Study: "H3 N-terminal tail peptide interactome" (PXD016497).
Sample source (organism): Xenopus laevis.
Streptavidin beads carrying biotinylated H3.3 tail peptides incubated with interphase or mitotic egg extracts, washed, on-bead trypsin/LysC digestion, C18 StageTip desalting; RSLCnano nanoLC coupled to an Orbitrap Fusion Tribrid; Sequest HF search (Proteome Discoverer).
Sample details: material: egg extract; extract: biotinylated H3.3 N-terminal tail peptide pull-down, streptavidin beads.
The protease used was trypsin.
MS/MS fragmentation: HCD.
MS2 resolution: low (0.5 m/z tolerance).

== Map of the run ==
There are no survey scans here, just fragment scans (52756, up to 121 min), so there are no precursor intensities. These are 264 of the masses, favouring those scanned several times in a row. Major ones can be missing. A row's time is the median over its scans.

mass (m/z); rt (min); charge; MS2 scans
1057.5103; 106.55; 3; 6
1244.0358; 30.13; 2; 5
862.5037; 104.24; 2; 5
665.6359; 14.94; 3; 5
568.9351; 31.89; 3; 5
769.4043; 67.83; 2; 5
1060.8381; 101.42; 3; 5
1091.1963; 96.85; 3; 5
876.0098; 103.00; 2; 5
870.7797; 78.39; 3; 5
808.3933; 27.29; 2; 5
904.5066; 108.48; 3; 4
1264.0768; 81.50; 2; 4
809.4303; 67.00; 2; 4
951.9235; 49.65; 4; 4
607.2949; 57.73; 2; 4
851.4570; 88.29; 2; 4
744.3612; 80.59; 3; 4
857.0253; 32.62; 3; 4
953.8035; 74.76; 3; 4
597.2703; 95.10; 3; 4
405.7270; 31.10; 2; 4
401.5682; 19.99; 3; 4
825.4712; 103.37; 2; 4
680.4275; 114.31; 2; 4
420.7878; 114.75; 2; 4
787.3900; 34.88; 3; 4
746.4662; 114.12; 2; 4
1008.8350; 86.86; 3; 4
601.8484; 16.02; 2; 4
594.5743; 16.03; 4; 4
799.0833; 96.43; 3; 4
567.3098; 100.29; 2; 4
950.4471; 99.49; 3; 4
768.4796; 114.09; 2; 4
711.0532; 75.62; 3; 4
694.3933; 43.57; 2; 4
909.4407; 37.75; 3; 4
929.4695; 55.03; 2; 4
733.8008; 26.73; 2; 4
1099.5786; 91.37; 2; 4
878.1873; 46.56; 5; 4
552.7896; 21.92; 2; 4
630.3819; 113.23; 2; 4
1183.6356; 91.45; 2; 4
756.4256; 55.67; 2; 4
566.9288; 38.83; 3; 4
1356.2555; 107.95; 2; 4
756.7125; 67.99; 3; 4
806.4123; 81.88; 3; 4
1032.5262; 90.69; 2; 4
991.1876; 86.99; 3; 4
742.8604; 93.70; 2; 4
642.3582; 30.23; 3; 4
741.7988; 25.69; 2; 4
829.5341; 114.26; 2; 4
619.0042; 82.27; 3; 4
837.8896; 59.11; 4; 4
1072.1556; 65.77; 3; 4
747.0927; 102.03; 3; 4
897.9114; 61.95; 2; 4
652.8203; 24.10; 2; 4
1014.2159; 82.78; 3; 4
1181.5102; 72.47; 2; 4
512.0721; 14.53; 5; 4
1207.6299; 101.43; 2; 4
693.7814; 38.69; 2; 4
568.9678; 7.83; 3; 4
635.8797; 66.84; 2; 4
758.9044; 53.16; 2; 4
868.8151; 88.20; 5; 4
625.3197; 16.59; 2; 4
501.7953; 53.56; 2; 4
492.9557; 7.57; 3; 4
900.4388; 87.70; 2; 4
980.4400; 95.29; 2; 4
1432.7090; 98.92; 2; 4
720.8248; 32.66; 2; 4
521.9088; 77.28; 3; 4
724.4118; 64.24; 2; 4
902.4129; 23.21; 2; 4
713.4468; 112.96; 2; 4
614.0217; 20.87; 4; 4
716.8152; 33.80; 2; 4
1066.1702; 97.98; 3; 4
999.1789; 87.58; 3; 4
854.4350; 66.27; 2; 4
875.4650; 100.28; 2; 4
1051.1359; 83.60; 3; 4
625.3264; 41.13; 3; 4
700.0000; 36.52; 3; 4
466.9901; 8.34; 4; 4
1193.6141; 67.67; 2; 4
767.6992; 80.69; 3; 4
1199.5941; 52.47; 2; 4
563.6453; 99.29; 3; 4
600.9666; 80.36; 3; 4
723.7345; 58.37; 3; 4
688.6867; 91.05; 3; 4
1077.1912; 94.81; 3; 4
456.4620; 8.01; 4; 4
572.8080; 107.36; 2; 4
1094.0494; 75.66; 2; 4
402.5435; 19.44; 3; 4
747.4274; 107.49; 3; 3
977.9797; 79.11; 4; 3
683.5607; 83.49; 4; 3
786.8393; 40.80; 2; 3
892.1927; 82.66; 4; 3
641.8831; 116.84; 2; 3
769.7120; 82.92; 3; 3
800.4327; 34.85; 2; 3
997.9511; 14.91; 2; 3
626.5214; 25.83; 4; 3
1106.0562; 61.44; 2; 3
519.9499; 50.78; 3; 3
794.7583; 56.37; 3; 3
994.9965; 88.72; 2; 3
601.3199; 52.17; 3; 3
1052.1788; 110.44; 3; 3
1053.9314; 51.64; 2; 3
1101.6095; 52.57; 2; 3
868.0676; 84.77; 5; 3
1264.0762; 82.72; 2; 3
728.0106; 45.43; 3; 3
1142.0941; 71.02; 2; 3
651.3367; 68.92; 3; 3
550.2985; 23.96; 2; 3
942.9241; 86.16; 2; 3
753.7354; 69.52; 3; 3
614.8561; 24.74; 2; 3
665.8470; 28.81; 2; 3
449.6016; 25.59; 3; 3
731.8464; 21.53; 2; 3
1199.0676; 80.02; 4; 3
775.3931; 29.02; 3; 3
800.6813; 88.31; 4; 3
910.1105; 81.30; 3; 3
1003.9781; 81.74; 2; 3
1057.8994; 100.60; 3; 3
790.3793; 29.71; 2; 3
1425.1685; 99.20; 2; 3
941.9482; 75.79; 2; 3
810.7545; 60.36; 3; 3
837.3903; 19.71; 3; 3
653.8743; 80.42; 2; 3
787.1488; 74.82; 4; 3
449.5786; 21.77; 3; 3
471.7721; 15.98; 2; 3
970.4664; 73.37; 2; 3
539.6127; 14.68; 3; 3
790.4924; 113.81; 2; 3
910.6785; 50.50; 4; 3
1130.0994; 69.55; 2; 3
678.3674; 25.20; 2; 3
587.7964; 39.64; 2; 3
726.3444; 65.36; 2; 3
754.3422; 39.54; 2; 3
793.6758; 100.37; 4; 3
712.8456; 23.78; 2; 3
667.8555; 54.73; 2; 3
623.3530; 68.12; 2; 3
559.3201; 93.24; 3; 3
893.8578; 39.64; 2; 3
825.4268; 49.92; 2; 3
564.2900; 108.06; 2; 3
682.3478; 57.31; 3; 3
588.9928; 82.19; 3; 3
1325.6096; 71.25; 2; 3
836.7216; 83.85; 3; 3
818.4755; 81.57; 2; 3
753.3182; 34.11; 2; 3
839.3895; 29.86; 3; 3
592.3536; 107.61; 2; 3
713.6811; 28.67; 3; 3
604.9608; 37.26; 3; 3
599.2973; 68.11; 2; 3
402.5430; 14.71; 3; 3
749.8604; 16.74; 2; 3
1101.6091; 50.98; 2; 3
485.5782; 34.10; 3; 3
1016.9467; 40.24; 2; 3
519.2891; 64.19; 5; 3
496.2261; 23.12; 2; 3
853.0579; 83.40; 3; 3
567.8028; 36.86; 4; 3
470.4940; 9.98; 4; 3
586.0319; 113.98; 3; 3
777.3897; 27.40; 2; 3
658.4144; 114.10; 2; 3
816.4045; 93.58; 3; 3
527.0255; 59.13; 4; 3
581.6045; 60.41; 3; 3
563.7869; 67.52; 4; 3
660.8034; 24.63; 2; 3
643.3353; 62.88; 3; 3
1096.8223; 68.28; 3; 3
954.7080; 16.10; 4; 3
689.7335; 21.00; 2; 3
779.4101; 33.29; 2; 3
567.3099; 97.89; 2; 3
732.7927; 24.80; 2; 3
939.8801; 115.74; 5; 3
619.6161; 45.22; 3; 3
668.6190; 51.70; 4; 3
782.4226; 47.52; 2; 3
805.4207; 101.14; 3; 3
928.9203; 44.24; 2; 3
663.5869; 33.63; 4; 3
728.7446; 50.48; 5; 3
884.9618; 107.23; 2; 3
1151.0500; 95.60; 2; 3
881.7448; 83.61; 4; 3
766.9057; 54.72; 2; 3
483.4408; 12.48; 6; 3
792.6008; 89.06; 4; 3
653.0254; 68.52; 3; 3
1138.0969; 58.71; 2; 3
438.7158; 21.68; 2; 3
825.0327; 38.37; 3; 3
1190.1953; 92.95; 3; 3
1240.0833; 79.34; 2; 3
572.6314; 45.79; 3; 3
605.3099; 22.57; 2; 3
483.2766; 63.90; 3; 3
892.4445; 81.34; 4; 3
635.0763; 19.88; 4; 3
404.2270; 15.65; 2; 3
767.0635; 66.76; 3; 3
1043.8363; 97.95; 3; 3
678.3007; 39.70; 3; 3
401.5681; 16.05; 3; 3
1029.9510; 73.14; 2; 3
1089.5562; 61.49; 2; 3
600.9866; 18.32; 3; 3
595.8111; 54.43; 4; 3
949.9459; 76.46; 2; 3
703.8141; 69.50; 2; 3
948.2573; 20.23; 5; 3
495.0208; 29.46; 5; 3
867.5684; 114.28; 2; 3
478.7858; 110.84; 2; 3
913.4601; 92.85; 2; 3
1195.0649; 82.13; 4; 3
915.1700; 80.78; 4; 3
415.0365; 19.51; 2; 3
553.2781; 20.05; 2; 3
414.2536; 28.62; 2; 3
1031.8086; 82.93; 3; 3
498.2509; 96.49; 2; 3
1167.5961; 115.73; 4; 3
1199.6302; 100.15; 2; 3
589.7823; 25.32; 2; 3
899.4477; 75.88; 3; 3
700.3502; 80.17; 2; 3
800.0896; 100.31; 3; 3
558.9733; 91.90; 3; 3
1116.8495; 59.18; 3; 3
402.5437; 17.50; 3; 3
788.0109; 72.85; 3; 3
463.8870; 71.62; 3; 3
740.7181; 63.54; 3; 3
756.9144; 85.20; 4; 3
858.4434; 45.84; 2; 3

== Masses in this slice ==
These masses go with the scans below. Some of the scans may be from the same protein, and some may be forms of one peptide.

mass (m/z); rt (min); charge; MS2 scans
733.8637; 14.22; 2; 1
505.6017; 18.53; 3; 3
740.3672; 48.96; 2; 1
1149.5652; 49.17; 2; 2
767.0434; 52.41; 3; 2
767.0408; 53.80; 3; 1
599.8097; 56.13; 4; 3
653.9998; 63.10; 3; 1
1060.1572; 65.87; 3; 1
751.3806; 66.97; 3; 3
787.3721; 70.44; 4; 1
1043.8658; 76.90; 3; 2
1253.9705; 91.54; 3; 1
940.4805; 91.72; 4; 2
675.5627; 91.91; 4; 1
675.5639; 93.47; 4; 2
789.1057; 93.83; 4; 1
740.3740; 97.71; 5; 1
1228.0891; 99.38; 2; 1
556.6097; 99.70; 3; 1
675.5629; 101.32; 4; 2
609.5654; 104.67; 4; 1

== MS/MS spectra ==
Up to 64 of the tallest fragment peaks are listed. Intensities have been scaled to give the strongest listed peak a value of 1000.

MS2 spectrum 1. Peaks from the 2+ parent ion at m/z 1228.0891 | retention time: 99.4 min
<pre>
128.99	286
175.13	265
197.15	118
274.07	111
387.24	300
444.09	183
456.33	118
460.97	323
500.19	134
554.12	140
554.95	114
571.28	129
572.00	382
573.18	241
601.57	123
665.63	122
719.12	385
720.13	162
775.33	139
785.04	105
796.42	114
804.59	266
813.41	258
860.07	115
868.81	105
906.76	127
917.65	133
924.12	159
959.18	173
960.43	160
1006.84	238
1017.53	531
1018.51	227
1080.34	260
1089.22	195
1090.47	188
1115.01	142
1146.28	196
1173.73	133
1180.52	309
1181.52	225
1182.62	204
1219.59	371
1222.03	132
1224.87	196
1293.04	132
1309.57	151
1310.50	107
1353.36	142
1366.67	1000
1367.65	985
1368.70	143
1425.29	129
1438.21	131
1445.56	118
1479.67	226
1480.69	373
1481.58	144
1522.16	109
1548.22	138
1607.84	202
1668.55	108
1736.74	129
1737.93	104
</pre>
Peak identities: [(175.13, "y1"), (274.07, "y2"), (387.24, "y3"), (500.19, "y4"), (571.28, "y5"), (813.41, "y7"), (960.43, "y8"), (1017.53, "y9"), (1180.52, "y10"), (1309.57, "y11"), (1366.67, "y12"), (1479.67, "y13"), (1607.84, "y14"), (804.59, "y14²⁺"), (1736.74, "y15"), (868.81, "y15²⁺"), (444.09, "b4"), (572.00, "b5"), (719.12, "b6"), (1146.28, "b10"), (796.42, "y7-NH3"), (554.12, "b5-H2O"), (959.18, "b8-NH3"), (720.13, "b6 iso1"), (1018.51, "y9 iso1"), (1181.52, "y10 iso1"), (1310.50, "y11 iso1"), (1367.65, "y12 iso1"), (1737.93, "y15 iso1")]
Likeliest peptide: (pyro)-QNCDQFEKLGEYGFQNALIVR (very high, 99%)

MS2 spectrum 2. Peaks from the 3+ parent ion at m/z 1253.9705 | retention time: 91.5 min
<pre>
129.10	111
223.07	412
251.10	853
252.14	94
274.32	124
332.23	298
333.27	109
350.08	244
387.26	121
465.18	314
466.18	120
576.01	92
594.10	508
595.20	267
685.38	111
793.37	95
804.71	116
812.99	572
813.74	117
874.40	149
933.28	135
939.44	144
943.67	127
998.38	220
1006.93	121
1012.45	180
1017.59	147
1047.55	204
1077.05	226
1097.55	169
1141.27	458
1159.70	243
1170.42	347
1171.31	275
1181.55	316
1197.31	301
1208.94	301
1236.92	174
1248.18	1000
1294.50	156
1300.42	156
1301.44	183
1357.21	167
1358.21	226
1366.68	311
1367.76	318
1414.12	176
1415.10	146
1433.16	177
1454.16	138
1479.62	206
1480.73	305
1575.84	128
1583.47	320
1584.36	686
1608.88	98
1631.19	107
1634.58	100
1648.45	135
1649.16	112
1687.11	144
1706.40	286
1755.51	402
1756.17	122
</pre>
Peak identities: [(274.32, "y2"), (387.26, "y3"), (685.38, "y6"), (1017.59, "y9"), (1366.68, "y12"), (1479.62, "y13"), (804.71, "y14²⁺"), (1006.93, "y17²⁺"), (1236.92, "y21²⁺"), (1300.42, "y22²⁺"), (1357.21, "y23²⁺"), (1414.12, "y24²⁺"), (1583.47, "y27²⁺"), (1170.42, "y30³⁺"), (251.10, "b2"), (350.08, "b3"), (465.18, "b4"), (594.10, "b5"), (933.28, "b8"), (1159.70, "b10"), (874.40, "b15²⁺"), (1012.45, "b17²⁺"), (1197.31, "b20²⁺"), (1687.11, "b29²⁺"), (332.23, "b3-H2O"), (223.07, "a2"), (466.18, "b4 iso1"), (1367.76, "y12 iso1")]
Likeliest peptide: HLVDEPQNLIKQNCDQFEKLGEYGFQNALIVR via the M+1 peak (low, 60%); HLVDEPQNLIKQNCDQ(deam)FEKLGEYGFQNALIVR (very low, 20%)
The 1 Da shift has two readings: isotope or deamidation.

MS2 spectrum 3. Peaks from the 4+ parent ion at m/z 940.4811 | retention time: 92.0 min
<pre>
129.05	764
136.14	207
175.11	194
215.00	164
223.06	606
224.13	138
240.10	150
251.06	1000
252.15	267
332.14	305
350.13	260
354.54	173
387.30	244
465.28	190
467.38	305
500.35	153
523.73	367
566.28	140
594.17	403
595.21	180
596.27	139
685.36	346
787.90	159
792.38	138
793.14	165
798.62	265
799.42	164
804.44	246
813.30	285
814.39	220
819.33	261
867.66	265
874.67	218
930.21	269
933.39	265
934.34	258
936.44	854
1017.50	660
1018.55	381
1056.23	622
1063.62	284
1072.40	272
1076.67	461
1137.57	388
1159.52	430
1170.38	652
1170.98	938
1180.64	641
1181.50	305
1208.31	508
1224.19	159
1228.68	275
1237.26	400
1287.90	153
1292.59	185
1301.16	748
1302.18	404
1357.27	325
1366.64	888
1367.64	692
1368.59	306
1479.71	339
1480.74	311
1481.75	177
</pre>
Against scan 1, the neutral mass is about 1303.73 Da heavier. The peaks in common include that scan's y3, y4, y7, y9, y10, y12, y13 and y14²⁺.
Peak identities: [(175.11, "y1"), (387.30, "y3"), (500.35, "y4"), (685.36, "y6"), (813.30, "y7"), (1017.50, "y9"), (1180.64, "y10"), (1366.64, "y12"), (1479.71, "y13"), (804.44, "y14²⁺"), (867.66, "y22³⁺"), (1357.27, "y23²⁺"), (1170.38, "y30³⁺"), (251.06, "b2"), (350.13, "b3"), (465.28, "b4"), (594.17, "b5"), (819.33, "b7"), (933.39, "b8"), (467.38, "b8²⁺"), (523.73, "b9²⁺"), (1159.52, "b10"), (874.67, "b15²⁺"), (1076.67, "b18²⁺"), (798.62, "b20³⁺"), (1292.59, "y11-NH3"), (332.14, "b3-H2O"), (223.06, "a2"), (566.28, "a5"), (136.14, "imm(Y)"), (595.21, "b5 iso1"), (1018.55, "y9 iso1"), (1181.50, "y10 iso1"), (1367.64, "y12 iso1"), (1480.74, "y13 iso1")]
Likeliest peptide: HLVDEPQNLIKQNCDQFEKLGEYGFQNALIVR (very high, 99%)

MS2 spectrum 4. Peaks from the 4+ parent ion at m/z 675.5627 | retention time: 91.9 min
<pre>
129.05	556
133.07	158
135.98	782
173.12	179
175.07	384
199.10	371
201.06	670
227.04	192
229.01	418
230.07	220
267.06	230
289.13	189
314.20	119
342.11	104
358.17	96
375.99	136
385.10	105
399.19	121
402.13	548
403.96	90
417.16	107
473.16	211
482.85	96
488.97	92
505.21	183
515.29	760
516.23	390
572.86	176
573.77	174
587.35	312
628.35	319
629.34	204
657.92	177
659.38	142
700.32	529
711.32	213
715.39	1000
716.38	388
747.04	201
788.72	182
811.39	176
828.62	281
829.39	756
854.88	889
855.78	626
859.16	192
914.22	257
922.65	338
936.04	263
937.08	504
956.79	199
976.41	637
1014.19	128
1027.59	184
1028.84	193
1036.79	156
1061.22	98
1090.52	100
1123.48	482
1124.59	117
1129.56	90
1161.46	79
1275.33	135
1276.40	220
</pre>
Peak identities: [(175.07, "y1"), (289.13, "y2"), (402.13, "y3"), (515.29, "y4"), (628.35, "y5"), (715.39, "y6"), (358.17, "y6²⁺"), (828.62, "y7"), (711.32, "y12²⁺"), (976.41, "y16²⁺"), (267.06, "b5²⁺"), (488.97, "b13³⁺"), (854.88, "b15²⁺"), (1036.79, "b18²⁺"), (385.10, "y3-NH3"), (811.39, "y7-NH3"), (1027.59, "b18-H2O²⁺"), (505.21, "a5"), (788.72, "b14-NH3²⁺ or b14-H2O²⁺"), (135.98, "imm(Y)"), (716.38, "y6 iso1")]
Likeliest peptide: CCTKPESERM(ox)PCT(-h2o)EDYLSLILNR (very low, 30%); CCTKPESERM(ox)PCTED(-h2o)YLSLILNR (very low, 25%); CCTKPESERM(ox)PCTE(-h2o)DYLSLILNR (very low, 15%); CCTKPE(-h2o)SERM(ox)PCTEDYLSLILNR (very low, 5%)
Same sequence; the site is what is uncertain.

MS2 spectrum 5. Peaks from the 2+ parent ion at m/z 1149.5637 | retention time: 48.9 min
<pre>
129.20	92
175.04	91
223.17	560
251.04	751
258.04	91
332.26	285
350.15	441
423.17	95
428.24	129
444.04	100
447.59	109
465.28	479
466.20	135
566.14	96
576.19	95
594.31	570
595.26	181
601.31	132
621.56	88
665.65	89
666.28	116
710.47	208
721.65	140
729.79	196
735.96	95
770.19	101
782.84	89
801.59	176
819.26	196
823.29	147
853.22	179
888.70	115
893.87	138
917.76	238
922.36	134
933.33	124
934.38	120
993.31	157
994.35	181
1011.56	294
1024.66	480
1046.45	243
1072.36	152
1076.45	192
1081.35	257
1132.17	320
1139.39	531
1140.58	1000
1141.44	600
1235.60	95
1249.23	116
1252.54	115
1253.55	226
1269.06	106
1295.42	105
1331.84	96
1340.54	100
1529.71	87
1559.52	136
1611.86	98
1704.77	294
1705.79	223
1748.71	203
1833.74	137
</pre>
Compared with scan 3, the neutral mass is about 1460.78 Da lighter. The peaks in common include that scan's b2, b3, b4, b5, b7, b8 and b18²⁺.
Peak identities: [(423.17, "y3"), (666.28, "y5"), (1011.56, "y8"), (1139.39, "y9"), (1252.54, "y10"), (1704.77, "y14"), (853.22, "y14²⁺"), (1833.74, "y15"), (917.76, "y15²⁺"), (1024.66, "y17²⁺"), (1081.35, "y18²⁺"), (251.04, "b2"), (350.15, "b3"), (465.28, "b4"), (594.31, "b5"), (819.26, "b7"), (933.33, "b8"), (1046.45, "b9"), (1529.71, "b13"), (1076.45, "b18²⁺"), (258.04, "y2-H2O"), (993.31, "y8-H2O"), (994.35, "y8-NH3"), (1235.60, "y10-NH3"), (332.26, "b3-H2O"), (576.19, "b5-H2O"), (223.17, "a2"), (566.14, "a5"), (1140.58, "precursor-H2O²⁺"), (466.20, "b4 iso1"), (595.26, "b5 iso1"), (1705.79, "y14 iso1")]
Likeliest peptide: HLVDEPQNLIKQNCDQFEK (very high, 99%)

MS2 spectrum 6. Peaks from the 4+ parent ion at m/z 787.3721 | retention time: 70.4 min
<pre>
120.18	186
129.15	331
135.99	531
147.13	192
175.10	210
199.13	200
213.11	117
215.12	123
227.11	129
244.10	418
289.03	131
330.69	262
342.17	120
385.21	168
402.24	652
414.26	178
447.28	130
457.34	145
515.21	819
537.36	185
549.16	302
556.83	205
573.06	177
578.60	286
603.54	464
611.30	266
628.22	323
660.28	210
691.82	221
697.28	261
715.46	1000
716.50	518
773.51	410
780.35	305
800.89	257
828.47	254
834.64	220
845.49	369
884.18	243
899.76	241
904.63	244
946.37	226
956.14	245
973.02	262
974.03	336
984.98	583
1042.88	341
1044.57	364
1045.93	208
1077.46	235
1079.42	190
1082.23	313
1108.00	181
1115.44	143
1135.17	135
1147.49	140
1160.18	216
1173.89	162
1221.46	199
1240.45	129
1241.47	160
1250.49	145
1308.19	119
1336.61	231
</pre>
Peak identities: [(175.10, "y1"), (289.03, "y2"), (402.24, "y3"), (515.21, "y4"), (628.22, "y5"), (715.46, "y6"), (828.47, "y7"), (1336.61, "y11"), (834.64, "y14²⁺"), (414.26, "b4"), (549.16, "b5"), (1160.18, "b20²⁺"), (385.21, "y3-NH3"), (611.30, "y5-NH3"), (697.28, "y6-H2O"), (845.49, "b15-H2O²⁺"), (129.15, "a2"), (1079.42, "a10"), (135.99, "imm(Y)"), (716.50, "y6 iso1")]
Likeliest peptide: VGTRC(diox)CTKPESERMPCTEDYLSLILNR (very low, 35%); VGTRCCTKPESERMPC(diox)TEDYLSLILNR (very low, 20%); VGTRCC(diox)TKPESERMPCTEDYLSLILNR (very low, 20%); VGTRCCTKPESERM(diox)PCTEDYLSLILNR (very low, 10%)
Same sequence; the site is what is uncertain.

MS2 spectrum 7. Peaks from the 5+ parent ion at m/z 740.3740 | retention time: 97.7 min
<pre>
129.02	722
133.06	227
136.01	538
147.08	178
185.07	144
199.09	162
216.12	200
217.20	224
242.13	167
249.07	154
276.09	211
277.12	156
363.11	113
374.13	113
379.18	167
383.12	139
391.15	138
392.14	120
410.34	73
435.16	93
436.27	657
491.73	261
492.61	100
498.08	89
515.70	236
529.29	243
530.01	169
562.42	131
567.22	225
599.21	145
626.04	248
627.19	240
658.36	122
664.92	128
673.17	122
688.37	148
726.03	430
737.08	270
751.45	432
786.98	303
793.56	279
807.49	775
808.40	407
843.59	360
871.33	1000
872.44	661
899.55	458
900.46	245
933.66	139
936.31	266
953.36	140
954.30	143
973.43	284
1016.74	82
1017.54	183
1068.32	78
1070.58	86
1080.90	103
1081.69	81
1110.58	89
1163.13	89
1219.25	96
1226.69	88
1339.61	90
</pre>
Peak identities: [(147.08, "y1"), (383.12, "y3"), (871.33, "y7"), (436.27, "y7²⁺"), (688.37, "y11²⁺"), (658.36, "y16³⁺"), (276.09, "b2"), (391.15, "b3"), (410.34, "b7²⁺"), (807.49, "b14²⁺"), (899.55, "b16²⁺"), (973.43, "b17²⁺"), (1016.74, "b18²⁺"), (1080.90, "b19²⁺"), (129.02, "y1-H2O"), (374.13, "b3-NH3"), (363.11, "a3"), (737.08, "precursor-H2O⁵⁺"), (136.01, "imm(Y)"), (872.44, "y7 iso1")]
Likeliest peptide: FKDLGEEHFKGLVLIAFSQYLQQC(diox)PFDEHVK (high, 85%)

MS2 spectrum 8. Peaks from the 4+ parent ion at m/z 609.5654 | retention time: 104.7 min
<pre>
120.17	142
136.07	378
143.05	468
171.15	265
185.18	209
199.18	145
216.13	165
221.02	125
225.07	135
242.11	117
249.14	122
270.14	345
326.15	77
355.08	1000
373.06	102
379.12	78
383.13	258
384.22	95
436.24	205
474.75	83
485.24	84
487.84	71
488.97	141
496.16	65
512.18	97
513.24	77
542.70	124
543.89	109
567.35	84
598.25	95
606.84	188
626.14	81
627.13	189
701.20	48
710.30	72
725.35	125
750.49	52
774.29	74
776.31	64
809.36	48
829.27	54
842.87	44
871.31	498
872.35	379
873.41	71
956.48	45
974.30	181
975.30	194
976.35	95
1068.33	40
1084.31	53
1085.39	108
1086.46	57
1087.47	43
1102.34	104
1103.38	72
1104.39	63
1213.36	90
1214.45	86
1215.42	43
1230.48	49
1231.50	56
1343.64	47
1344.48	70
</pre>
Peak identities: [(512.18, "y4"), (627.13, "y5"), (774.29, "y6"), (871.31, "y7"), (436.24, "y7²⁺"), (974.30, "y8"), (487.84, "y8²⁺"), (1102.34, "y9"), (1230.48, "y10"), (1343.64, "y11"), (171.15, "b2"), (270.14, "b3"), (496.16, "b5"), (567.35, "b6"), (1084.31, "y9-H2O"), (1085.39, "y9-NH3"), (606.84, "y10-H2O²⁺"), (143.05, "a2"), (242.11, "a3"), (355.08, "a4"), (383.13, "y3 or b4"), (120.17, "imm(F)"), (136.07, "imm(Y)"), (1103.38, "y9 iso1")]
Likeliest peptide: GLVLIAFSQYLQQCPFDEHVK (very high, 99%)

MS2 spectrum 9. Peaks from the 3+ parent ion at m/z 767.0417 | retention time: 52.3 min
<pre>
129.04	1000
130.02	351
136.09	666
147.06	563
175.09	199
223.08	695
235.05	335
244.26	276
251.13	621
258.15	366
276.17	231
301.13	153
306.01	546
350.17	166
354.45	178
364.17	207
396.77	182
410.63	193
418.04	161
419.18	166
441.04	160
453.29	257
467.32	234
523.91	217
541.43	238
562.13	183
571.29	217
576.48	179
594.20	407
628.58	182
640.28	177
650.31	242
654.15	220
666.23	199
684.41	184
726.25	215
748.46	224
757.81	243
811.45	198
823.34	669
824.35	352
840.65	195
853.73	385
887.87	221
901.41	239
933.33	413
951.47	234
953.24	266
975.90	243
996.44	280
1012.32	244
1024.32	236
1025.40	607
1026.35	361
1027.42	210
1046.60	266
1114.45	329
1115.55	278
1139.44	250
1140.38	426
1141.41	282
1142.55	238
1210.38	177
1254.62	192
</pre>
Peak identities: [(147.06, "y1"), (276.17, "y2"), (666.23, "y5"), (1012.32, "y8"), (1140.38, "y9"), (853.73, "y14²⁺"), (975.90, "y16²⁺"), (1025.40, "y17²⁺"), (251.13, "b2"), (350.17, "b3"), (594.20, "b5"), (410.63, "b7²⁺"), (933.33, "b8"), (467.32, "b8²⁺"), (1046.60, "b9"), (523.91, "b9²⁺"), (129.04, "y1-H2O"), (223.08, "a2"), (1141.41, "y9 iso1")]
Likeliest peptide: HLVDEPQNLIKQ(deam)NCDQFEK (low, 50%); HLVDEPQNLIKQN(deam)CDQFEK (very low, 30%); HLVDEPQNLIKQNCDQ(deam)FEK (very low, 15%)
Same sequence; the site is what is uncertain.

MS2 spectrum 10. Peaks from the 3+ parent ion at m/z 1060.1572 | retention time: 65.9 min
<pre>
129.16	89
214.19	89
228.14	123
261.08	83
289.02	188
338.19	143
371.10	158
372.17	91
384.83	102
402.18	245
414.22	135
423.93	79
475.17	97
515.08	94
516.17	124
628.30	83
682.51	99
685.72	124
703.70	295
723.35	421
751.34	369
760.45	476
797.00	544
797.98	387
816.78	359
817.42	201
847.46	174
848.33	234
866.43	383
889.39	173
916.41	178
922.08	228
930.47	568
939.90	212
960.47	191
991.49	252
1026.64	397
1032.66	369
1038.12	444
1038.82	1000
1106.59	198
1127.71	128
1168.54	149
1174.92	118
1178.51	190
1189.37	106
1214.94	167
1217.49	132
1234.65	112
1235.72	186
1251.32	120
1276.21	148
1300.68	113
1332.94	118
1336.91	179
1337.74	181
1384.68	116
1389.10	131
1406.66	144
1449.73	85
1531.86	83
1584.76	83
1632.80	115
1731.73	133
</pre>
Peak identities: [(289.02, "y2"), (402.18, "y3"), (628.30, "y5"), (991.49, "y8"), (1106.59, "y9"), (1235.72, "y10"), (1584.76, "y13"), (1731.73, "y14"), (866.43, "y14²⁺"), (414.22, "b4"), (922.08, "b16²⁺"), (1276.21, "b22²⁺"), (1332.94, "b23²⁺"), (1389.10, "b24²⁺")]
Likeliest peptide: VGTRCCTKPESERM(ox)PC(triox)TEDYLSLILNR (very low, 35%)

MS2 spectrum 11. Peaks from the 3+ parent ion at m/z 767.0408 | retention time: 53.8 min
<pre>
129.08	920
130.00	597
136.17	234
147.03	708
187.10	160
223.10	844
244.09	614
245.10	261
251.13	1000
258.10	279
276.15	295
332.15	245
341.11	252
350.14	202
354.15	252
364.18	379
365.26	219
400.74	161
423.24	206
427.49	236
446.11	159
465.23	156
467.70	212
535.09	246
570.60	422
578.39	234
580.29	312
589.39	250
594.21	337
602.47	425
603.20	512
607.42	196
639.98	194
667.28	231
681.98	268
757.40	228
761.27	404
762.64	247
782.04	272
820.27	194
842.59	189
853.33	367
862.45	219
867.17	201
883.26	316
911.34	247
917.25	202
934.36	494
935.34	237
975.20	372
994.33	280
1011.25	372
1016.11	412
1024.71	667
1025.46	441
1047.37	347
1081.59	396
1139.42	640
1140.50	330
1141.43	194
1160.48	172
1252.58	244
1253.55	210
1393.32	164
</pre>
Against scan 5, the neutral mass is about 0.99 Da heavier. Shared peaks include scan 5's b5, y3, y8, y9, y10, y14²⁺, y17²⁺ and y18²⁺.
Peak identities: [(147.03, "y1"), (276.15, "y2"), (423.24, "y3"), (883.26, "y7"), (1011.25, "y8"), (1139.42, "y9"), (570.60, "y9²⁺"), (1252.58, "y10"), (853.33, "y14²⁺"), (975.20, "y16²⁺"), (1024.71, "y17²⁺"), (1081.59, "y18²⁺"), (251.13, "b2"), (350.14, "b3"), (465.23, "b4"), (594.21, "b5"), (820.27, "b7"), (934.36, "b8"), (467.70, "b8²⁺"), (1047.37, "b9"), (1160.48, "b10"), (129.08, "y1-H2O"), (258.10, "y2-H2O"), (994.33, "y8-NH3"), (332.15, "b3-H2O"), (223.10, "a2"), (761.27, "precursor-H2O³⁺"), (935.34, "b8 iso1"), (1140.50, "y9 iso1"), (1253.55, "y10 iso1")]
Likeliest peptide: HLVDEPQ(deam)NLIKQNCDQFEK (moderate, 75%); HLVDEPQN(deam)LIKQNCDQFEK (very low, 25%)
Same sequence; the site is what is uncertain.

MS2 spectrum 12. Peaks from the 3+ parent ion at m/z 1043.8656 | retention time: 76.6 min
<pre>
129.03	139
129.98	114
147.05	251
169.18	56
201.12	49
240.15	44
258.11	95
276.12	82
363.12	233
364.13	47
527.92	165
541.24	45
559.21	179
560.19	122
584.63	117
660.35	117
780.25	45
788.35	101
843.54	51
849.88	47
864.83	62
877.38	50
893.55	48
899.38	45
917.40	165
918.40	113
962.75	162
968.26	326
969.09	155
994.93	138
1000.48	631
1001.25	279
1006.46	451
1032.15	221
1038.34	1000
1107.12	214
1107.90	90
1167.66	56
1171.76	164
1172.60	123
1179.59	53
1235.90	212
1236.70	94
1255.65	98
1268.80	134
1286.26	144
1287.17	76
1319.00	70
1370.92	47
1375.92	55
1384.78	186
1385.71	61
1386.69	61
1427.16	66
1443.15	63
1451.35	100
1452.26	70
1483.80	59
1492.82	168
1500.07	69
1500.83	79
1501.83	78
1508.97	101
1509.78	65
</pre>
Peak identities: [(147.05, "y1"), (276.12, "y2"), (363.12, "y3"), (559.21, "y5"), (660.35, "y6"), (788.35, "y7"), (917.40, "y8"), (527.92, "y9²⁺"), (1167.66, "y10"), (877.38, "y15²⁺"), (1443.15, "y25²⁺"), (962.75, "y25³⁺"), (994.93, "y26³⁺"), (1038.34, "b9"), (1107.12, "b19²⁺"), (1171.76, "b20²⁺"), (1235.90, "b21²⁺"), (1286.26, "b22²⁺"), (129.03, "y1-H2O"), (258.11, "y2-H2O"), (541.24, "y5-H2O"), (899.38, "y8-H2O"), (364.13, "y3 iso1"), (918.40, "y8 iso1")]
Likeliest peptide: M(ox)PCT(-h2o)EDYLSLILNRLCVLHEKTPVSEK (very low, 30%); M(ox)PCTEDYLS(-h2o)LILNRLCVLHEKTPVSEK (very low, 25%); M(ox)PCTED(-h2o)YLSLILNRLCVLHEKTPVSEK (very low, 15%); M(ox)PCTE(-h2o)DYLSLILNRLCVLHEKTPVSEK (very low, 10%)
Same sequence; the site is what is uncertain.

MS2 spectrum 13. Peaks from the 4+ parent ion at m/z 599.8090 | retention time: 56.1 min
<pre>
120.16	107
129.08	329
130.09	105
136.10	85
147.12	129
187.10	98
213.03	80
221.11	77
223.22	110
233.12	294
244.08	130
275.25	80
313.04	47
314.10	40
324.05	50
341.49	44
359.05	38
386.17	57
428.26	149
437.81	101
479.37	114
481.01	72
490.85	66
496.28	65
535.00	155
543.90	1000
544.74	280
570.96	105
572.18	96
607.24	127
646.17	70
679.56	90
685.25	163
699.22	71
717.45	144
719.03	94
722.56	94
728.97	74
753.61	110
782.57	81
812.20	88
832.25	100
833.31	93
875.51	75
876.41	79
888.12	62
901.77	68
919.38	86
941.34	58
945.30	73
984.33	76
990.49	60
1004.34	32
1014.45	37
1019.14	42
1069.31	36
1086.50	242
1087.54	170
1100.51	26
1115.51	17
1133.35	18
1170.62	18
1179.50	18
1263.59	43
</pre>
Peak identities: [(147.12, "y1"), (275.25, "y2"), (437.81, "y7²⁺"), (1086.50, "y9"), (543.90, "y9²⁺"), (646.17, "b5"), (832.25, "b7"), (945.30, "b8"), (812.20, "b14²⁺"), (129.08, "y1-H2O"), (699.22, "b6-H2O"), (1179.50, "b10-H2O"), (233.12, "a2"), (717.45, "b6 or y12-H2O²⁺"), (120.16, "imm(F)"), (1087.54, "y9 iso1")]
Likeliest peptide: LFTFHADIC(triox)TLPDTEKQIKK (high, 85%)

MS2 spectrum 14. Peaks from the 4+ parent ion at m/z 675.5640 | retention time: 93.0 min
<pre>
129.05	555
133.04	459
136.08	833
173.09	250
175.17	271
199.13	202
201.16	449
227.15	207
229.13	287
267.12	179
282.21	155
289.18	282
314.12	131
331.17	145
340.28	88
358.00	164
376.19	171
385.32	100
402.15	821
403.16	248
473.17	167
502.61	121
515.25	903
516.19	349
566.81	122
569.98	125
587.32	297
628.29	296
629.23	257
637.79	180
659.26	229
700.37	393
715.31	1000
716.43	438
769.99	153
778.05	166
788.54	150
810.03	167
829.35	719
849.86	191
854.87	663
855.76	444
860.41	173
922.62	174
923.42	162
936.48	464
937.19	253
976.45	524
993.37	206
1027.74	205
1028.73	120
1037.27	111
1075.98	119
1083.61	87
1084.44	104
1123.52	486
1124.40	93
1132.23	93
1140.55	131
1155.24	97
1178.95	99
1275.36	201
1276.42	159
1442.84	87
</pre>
Peak identities: [(175.17, "y1"), (289.18, "y2"), (402.15, "y3"), (515.25, "y4"), (628.29, "y5"), (715.31, "y6"), (976.45, "y16²⁺"), (267.12, "b5²⁺"), (854.87, "b15²⁺"), (936.48, "b16²⁺"), (993.37, "b17²⁺"), (1140.55, "b20-H2O²⁺"), (136.08, "imm(Y)"), (403.16, "y3 iso1"), (516.19, "y4 iso1"), (716.43, "y6 iso1")]
Likeliest peptide: CCTKPESERM(ox)PCT(-h2o)EDYLSLILNR (very low, 20%); CCTKPES(-h2o)ERM(ox)PCTEDYLSLILNR (very low, 15%); CCTKPESERM(ox)PCTED(-h2o)YLSLILNR (very low, 15%); CCTKPE(-h2o)SERM(ox)PCTEDYLSLILNR (very low, 15%)
Same sequence; the site is what is uncertain.

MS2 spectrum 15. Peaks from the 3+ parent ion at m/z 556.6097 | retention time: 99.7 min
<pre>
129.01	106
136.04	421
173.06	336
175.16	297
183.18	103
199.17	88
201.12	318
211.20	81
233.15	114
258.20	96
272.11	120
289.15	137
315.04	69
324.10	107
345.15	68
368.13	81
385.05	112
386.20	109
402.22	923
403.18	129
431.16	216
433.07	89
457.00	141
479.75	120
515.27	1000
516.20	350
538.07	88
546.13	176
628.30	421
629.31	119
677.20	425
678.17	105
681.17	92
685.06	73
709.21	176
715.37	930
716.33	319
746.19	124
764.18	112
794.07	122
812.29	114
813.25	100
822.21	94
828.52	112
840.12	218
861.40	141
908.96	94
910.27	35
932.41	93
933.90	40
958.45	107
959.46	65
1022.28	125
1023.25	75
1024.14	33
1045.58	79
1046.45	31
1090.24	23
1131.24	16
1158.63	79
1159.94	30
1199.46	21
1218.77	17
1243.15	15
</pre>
Peak identities: [(175.16, "y1"), (289.15, "y2"), (402.22, "y3"), (515.27, "y4"), (258.20, "y4²⁺"), (628.30, "y5"), (715.37, "y6"), (828.52, "y7"), (433.07, "b4"), (677.20, "b6"), (840.12, "b7"), (272.11, "y2-NH3"), (822.21, "b7-H2O"), (201.12, "a2"), (136.04, "imm(Y)"), (403.18, "y3 iso1"), (516.20, "y4 iso1"), (629.31, "y5 iso1"), (678.17, "b6 iso1"), (716.33, "y6 iso1")]
Likeliest peptide: MPCTEDYLSLILNR (very high, 99%)

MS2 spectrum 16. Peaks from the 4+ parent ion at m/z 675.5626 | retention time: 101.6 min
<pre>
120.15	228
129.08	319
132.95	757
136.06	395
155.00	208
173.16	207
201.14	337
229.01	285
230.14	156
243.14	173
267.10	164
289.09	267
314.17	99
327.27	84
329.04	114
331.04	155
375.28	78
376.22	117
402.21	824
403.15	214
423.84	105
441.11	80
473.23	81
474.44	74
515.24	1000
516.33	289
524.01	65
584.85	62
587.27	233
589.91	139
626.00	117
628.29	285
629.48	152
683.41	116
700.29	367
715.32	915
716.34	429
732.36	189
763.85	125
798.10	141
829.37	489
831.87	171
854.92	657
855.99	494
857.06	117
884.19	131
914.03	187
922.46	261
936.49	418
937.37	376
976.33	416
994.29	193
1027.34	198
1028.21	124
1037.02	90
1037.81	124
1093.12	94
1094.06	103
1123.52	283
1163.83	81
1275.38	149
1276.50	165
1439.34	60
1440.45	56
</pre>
Peak identities: [(289.09, "y2"), (402.21, "y3"), (515.24, "y4"), (628.29, "y5"), (715.32, "y6"), (976.33, "y16²⁺"), (831.87, "y21³⁺"), (267.10, "b5²⁺"), (375.28, "b7²⁺"), (854.92, "b15²⁺"), (936.49, "b16²⁺"), (1093.12, "b19²⁺"), (1123.52, "y19-H2O²⁺"), (1027.34, "b18-H2O²⁺"), (136.06, "imm(Y)"), (403.15, "y3 iso1"), (516.33, "y4 iso1"), (629.48, "y5 iso1"), (716.34, "y6 iso1")]
Likeliest peptide: CCTKPESERM(ox)PCTED(-h2o)YLSLILNR (very low, 20%); CCTKPE(-h2o)SERM(ox)PCTEDYLSLILNR (very low, 20%); CCTKPESERM(ox)PCT(-h2o)EDYLSLILNR (very low, 15%); CCTKPESERM(ox)PCTE(-h2o)DYLSLILNR (very low, 10%)
Same sequence; the site is what is uncertain.

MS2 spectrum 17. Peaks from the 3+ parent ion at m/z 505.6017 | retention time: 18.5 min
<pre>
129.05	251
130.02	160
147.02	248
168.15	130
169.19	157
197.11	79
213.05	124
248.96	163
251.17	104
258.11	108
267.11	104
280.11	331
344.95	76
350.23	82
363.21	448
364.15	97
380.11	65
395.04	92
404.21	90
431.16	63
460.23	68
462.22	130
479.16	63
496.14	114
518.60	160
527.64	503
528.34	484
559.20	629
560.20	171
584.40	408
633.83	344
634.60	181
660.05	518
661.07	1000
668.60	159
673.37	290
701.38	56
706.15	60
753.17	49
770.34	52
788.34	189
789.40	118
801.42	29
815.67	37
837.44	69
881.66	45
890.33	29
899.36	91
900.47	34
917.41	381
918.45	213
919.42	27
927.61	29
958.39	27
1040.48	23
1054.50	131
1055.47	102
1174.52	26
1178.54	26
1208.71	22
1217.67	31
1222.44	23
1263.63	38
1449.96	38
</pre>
Peak identities: [(147.02, "y1"), (363.21, "y3"), (462.22, "y4"), (559.20, "y5"), (280.11, "y5²⁺"), (788.34, "y7"), (395.04, "y7²⁺"), (917.41, "y8"), (1054.50, "y9"), (584.40, "y10²⁺"), (633.83, "y11²⁺"), (701.38, "y12²⁺"), (248.96, "b2"), (479.16, "b8²⁺"), (129.05, "y1-H2O"), (770.34, "y7-H2O"), (899.36, "y8-H2O"), (837.44, "b7-H2O"), (1222.44, "b11-NH3"), (527.64, "y9²⁺ or b9²⁺"), (560.20, "y5 iso1"), (789.40, "y7 iso1"), (900.47, "y8-H2O iso1"), (918.45, "y8 iso1"), (1055.47, "y9 iso1")]
Likeliest peptide: LC(diox)VLHEKTPVSEK (high, 90%)

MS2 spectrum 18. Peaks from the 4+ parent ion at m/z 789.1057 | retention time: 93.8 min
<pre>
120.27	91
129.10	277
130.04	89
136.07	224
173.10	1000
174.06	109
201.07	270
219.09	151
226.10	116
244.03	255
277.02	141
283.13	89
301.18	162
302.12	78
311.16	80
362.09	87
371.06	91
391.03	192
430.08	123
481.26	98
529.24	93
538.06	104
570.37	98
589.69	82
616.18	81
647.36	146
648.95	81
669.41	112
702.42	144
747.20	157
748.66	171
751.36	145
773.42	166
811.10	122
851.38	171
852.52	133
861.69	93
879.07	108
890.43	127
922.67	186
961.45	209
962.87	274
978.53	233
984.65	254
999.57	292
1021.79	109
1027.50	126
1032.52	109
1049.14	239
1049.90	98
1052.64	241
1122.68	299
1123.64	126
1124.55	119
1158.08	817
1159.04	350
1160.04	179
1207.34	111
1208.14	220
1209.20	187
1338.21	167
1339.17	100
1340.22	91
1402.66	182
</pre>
Peak identities: [(244.03, "y2"), (301.18, "y3"), (430.08, "y4"), (529.24, "y5"), (747.20, "y7"), (647.36, "y12²⁺"), (879.07, "y17²⁺"), (201.07, "b2"), (1052.64, "b19²⁺"), (129.10, "y1-H2O"), (226.10, "y2-H2O"), (283.13, "y3-H2O"), (1032.52, "y10-H2O"), (890.43, "b8-H2O"), (173.10, "a2"), (1027.50, "a9"), (120.27, "imm(F)")]
Likeliest peptide: TVM(ox)ENFVAFVDKCCAADDKEACFAVEGPK (very high, 99%)

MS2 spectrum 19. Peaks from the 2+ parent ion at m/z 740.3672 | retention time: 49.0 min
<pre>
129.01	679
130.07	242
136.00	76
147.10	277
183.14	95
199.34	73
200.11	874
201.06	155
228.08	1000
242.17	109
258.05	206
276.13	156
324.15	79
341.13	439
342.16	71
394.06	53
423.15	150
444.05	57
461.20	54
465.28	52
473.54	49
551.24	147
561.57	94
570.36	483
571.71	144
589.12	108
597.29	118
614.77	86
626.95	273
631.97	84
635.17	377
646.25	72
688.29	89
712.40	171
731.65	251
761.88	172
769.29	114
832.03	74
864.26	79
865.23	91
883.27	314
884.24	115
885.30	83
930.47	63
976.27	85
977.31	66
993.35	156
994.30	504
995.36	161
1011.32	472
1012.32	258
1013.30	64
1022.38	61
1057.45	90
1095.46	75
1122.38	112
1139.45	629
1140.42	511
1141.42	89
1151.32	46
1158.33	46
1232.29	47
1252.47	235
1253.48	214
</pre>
Compared with scan 5, this peptide measures about 818.39 Da lighter. Shared peaks include scan 5's y3, y8, y9 and y10. Shifted by that mass: scan 5's b9 to 228.08 (b2 here).
Peak identities: [(147.10, "y1"), (276.13, "y2"), (423.15, "y3"), (551.24, "y4"), (769.29, "y6"), (883.27, "y7"), (1011.32, "y8"), (1139.45, "y9"), (570.36, "y9²⁺"), (1252.47, "y10"), (626.95, "y10²⁺"), (228.08, "b2"), (341.13, "b3"), (597.29, "b5"), (465.28, "b8²⁺"), (1057.45, "b9"), (129.01, "y1-H2O"), (258.05, "y2-H2O"), (865.23, "y7-H2O"), (993.35, "y8-H2O"), (994.30, "y8-NH3"), (1122.38, "y9-NH3"), (324.15, "b3-NH3"), (200.11, "a2"), (884.24, "y7 iso1"), (995.36, "y8-NH3 iso1"), (1012.32, "y8 iso1"), (1140.42, "y9 iso1"), (1253.48, "y10 iso1")]
Likeliest peptide: NLIKQNCDQFEK (very high, 99%)

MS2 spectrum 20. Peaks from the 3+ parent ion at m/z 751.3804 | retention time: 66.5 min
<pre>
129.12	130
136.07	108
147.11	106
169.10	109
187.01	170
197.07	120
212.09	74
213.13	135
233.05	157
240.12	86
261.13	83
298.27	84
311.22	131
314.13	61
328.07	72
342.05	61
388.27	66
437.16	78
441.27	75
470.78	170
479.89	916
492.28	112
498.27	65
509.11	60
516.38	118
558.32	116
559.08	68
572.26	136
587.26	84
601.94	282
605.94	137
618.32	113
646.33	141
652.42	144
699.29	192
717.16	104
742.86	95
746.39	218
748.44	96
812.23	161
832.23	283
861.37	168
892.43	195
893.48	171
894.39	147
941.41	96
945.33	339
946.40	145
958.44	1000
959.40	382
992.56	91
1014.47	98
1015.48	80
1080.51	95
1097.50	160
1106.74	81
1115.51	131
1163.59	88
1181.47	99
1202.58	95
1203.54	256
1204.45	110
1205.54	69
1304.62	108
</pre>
Against scan 13, this peptide measures about 144.09 Da lighter. The peaks in common include that scan's b5, b7, b8 and y1.
Peak identities: [(147.11, "y1"), (388.27, "y3"), (516.38, "y4"), (746.39, "y6"), (861.37, "y7"), (958.44, "y8"), (479.89, "y8²⁺"), (587.26, "y10²⁺"), (261.13, "b2"), (509.11, "b4"), (646.33, "b5"), (717.16, "b6"), (832.23, "b7"), (945.33, "b8"), (1080.51, "b9"), (1181.47, "b10"), (129.12, "y1-H2O"), (498.27, "y4-H2O"), (941.41, "y8-NH3"), (699.29, "b6-H2O"), (233.05, "a2"), (946.40, "b8 iso1"), (959.40, "y8 iso1")]
Likeliest peptide: LFTFHADIC(diox)TLPDTEKQIK (high, 90%)

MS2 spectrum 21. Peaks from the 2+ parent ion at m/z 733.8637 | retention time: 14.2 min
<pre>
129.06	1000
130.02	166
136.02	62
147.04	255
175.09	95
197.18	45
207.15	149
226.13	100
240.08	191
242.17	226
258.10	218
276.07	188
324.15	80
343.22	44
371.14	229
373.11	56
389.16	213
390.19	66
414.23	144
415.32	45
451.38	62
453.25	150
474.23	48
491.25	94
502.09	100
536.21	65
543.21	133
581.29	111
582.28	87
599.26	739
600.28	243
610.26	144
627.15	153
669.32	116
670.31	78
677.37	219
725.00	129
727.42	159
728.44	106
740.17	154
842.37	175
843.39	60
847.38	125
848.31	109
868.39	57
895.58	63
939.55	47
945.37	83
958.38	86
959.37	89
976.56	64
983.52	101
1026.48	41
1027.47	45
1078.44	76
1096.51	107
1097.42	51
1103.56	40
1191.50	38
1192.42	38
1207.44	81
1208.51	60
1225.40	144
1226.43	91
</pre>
Peak identities: [(147.04, "y1"), (276.07, "y2"), (389.16, "y3"), (599.26, "y5"), (727.42, "y6"), (842.37, "y7"), (1096.51, "y9"), (1225.40, "y10"), (677.37, "y11²⁺"), (242.17, "b2"), (371.14, "b3"), (474.23, "b4"), (740.17, "b6"), (868.39, "b7"), (1191.50, "b10"), (129.06, "y1-H2O"), (258.10, "y2-H2O"), (581.29, "y5-H2O"), (1207.44, "y10-H2O"), (343.22, "a3"), (725.00, "precursor-H2O²⁺"), (390.19, "y3 iso1"), (600.28, "y5 iso1"), (843.39, "y7 iso1"), (1097.42, "y9 iso1"), (1226.43, "y10 iso1")]
Likeliest peptide: LKECC(triox)DKPLLEK (low, 60%); LKEC(triox)CDKPLLEK (very low, 25%)
Same sequence; the site is what is uncertain.

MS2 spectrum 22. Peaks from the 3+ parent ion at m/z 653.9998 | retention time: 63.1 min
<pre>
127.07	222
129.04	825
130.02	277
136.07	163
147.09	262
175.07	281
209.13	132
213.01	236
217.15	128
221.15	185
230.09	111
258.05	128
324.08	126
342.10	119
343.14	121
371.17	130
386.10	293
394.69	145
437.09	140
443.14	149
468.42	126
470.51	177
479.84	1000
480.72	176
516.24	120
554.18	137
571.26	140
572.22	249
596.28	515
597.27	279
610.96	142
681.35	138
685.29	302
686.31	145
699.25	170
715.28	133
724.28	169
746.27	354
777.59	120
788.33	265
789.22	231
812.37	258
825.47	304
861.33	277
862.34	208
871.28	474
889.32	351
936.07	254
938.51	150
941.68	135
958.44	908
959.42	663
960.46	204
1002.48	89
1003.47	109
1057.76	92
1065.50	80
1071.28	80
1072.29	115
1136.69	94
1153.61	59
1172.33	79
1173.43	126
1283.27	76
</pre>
Relative to scan 20, this peptide measures about 292.14 Da lighter. Shared peaks include scan 20's y1, y4, y6, y7, y8 and y8²⁺. Moved by the same mass: that scan's b9 to 788.33 (b7 here), b10 to 889.32 (b8 here).
Peak identities: [(147.09, "y1"), (516.24, "y4"), (746.27, "y6"), (861.33, "y7"), (958.44, "y8"), (479.84, "y8²⁺"), (571.26, "y15³⁺"), (386.10, "b3"), (572.22, "b5"), (685.29, "b6"), (343.14, "b6²⁺"), (788.33, "b7"), (394.69, "b7²⁺"), (889.32, "b8"), (1002.48, "b9"), (129.04, "y1-H2O"), (371.17, "y3-NH3"), (554.18, "b5-H2O"), (871.28, "b8-H2O"), (221.15, "a2"), (686.31, "b6 iso1"), (959.42, "y8 iso1")]
Likeliest peptide: TFHADICTLPDTEKQIK (very high, 99%)

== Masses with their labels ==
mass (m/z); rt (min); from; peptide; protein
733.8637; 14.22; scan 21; LKECC(triox)DKPLLEK (site uncertain); ALB of Bos taurus, a contaminant
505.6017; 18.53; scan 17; LC(diox)VLHEKTPVSEK; ALB of Bos taurus, a contaminant
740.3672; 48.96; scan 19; NLIKQNCDQFEK; ALB of Bos taurus, a contaminant
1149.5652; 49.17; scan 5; HLVDEPQNLIKQNCDQFEK; ALB of Bos taurus, a contaminant
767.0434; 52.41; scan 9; HLVDEPQNLIKQ(deam)NCDQFEK (site uncertain); ALB of Bos taurus, a contaminant
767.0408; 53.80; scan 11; HLVDEPQ(deam)NLIKQNCDQFEK (site uncertain); ALB of Bos taurus, a contaminant
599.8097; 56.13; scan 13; LFTFHADIC(triox)TLPDTEKQIKK; ALB of Bos taurus, a contaminant
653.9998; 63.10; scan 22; TFHADICTLPDTEKQIK; ALB of Bos taurus, a contaminant
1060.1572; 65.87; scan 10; VGTRCCTKPESERM(ox)PC(triox)TEDYLSLILNR (only a guess); ALB of Bos taurus, a contaminant, if the peptide is right
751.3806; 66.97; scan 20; LFTFHADIC(diox)TLPDTEKQIK; ALB of Bos taurus, a contaminant
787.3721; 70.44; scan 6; VGTRC(diox)CTKPESERMPCTEDYLSLILNR (site uncertain); ALB of Bos taurus, a contaminant
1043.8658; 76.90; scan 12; M(ox)PCT(-h2o)EDYLSLILNRLCVLHEKTPVSEK (site uncertain); ALB of Bos taurus, a contaminant
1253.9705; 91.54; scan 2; HLVDEPQNLIKQNCDQFEKLGEYGFQNALIVR via the M+1 peak (uncertain); ALB of Bos taurus, a contaminant, if the peptide is right
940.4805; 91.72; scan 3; HLVDEPQNLIKQNCDQFEKLGEYGFQNALIVR; ALB of Bos taurus, a contaminant
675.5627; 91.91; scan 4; CCTKPESERM(ox)PCT(-h2o)EDYLSLILNR (only a guess); ALB of Bos taurus, a contaminant, if the peptide is right
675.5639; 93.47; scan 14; CCTKPESERM(ox)PCT(-h2o)EDYLSLILNR (only a guess); ALB of Bos taurus, a contaminant, if the peptide is right
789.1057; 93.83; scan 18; TVM(ox)ENFVAFVDKCCAADDKEACFAVEGPK; ALB of Bos taurus, a contaminant
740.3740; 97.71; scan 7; FKDLGEEHFKGLVLIAFSQYLQQC(diox)PFDEHVK; ALB of Bos taurus, a contaminant
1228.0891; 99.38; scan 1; (pyro)-QNCDQFEKLGEYGFQNALIVR; ALB of Bos taurus, a contaminant
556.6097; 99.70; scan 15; MPCTEDYLSLILNR; ALB of Bos taurus, a contaminant
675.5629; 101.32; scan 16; CCTKPESERM(ox)PCTED(-h2o)YLSLILNR (only a guess); ALB of Bos taurus, a contaminant, if the peptide is right
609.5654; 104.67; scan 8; GLVLIAFSQYLQQCPFDEHVK; ALB of Bos taurus, a contaminant

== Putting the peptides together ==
- Scans 1, 3, 5, 6, 7, 8, 9, 11, 12, 13, 15, 17, 18, 19, 20, 21 and 22: 15 peptides of Albumin (ALB, P02769, Bos taurus), a common contaminant. These scans cover residues 35-65, 298-309, 402-433, 456-495, 529-548 and 569-597 of its 607 residues. Scans 2, 4, 10, 14 and 16 may belong here too.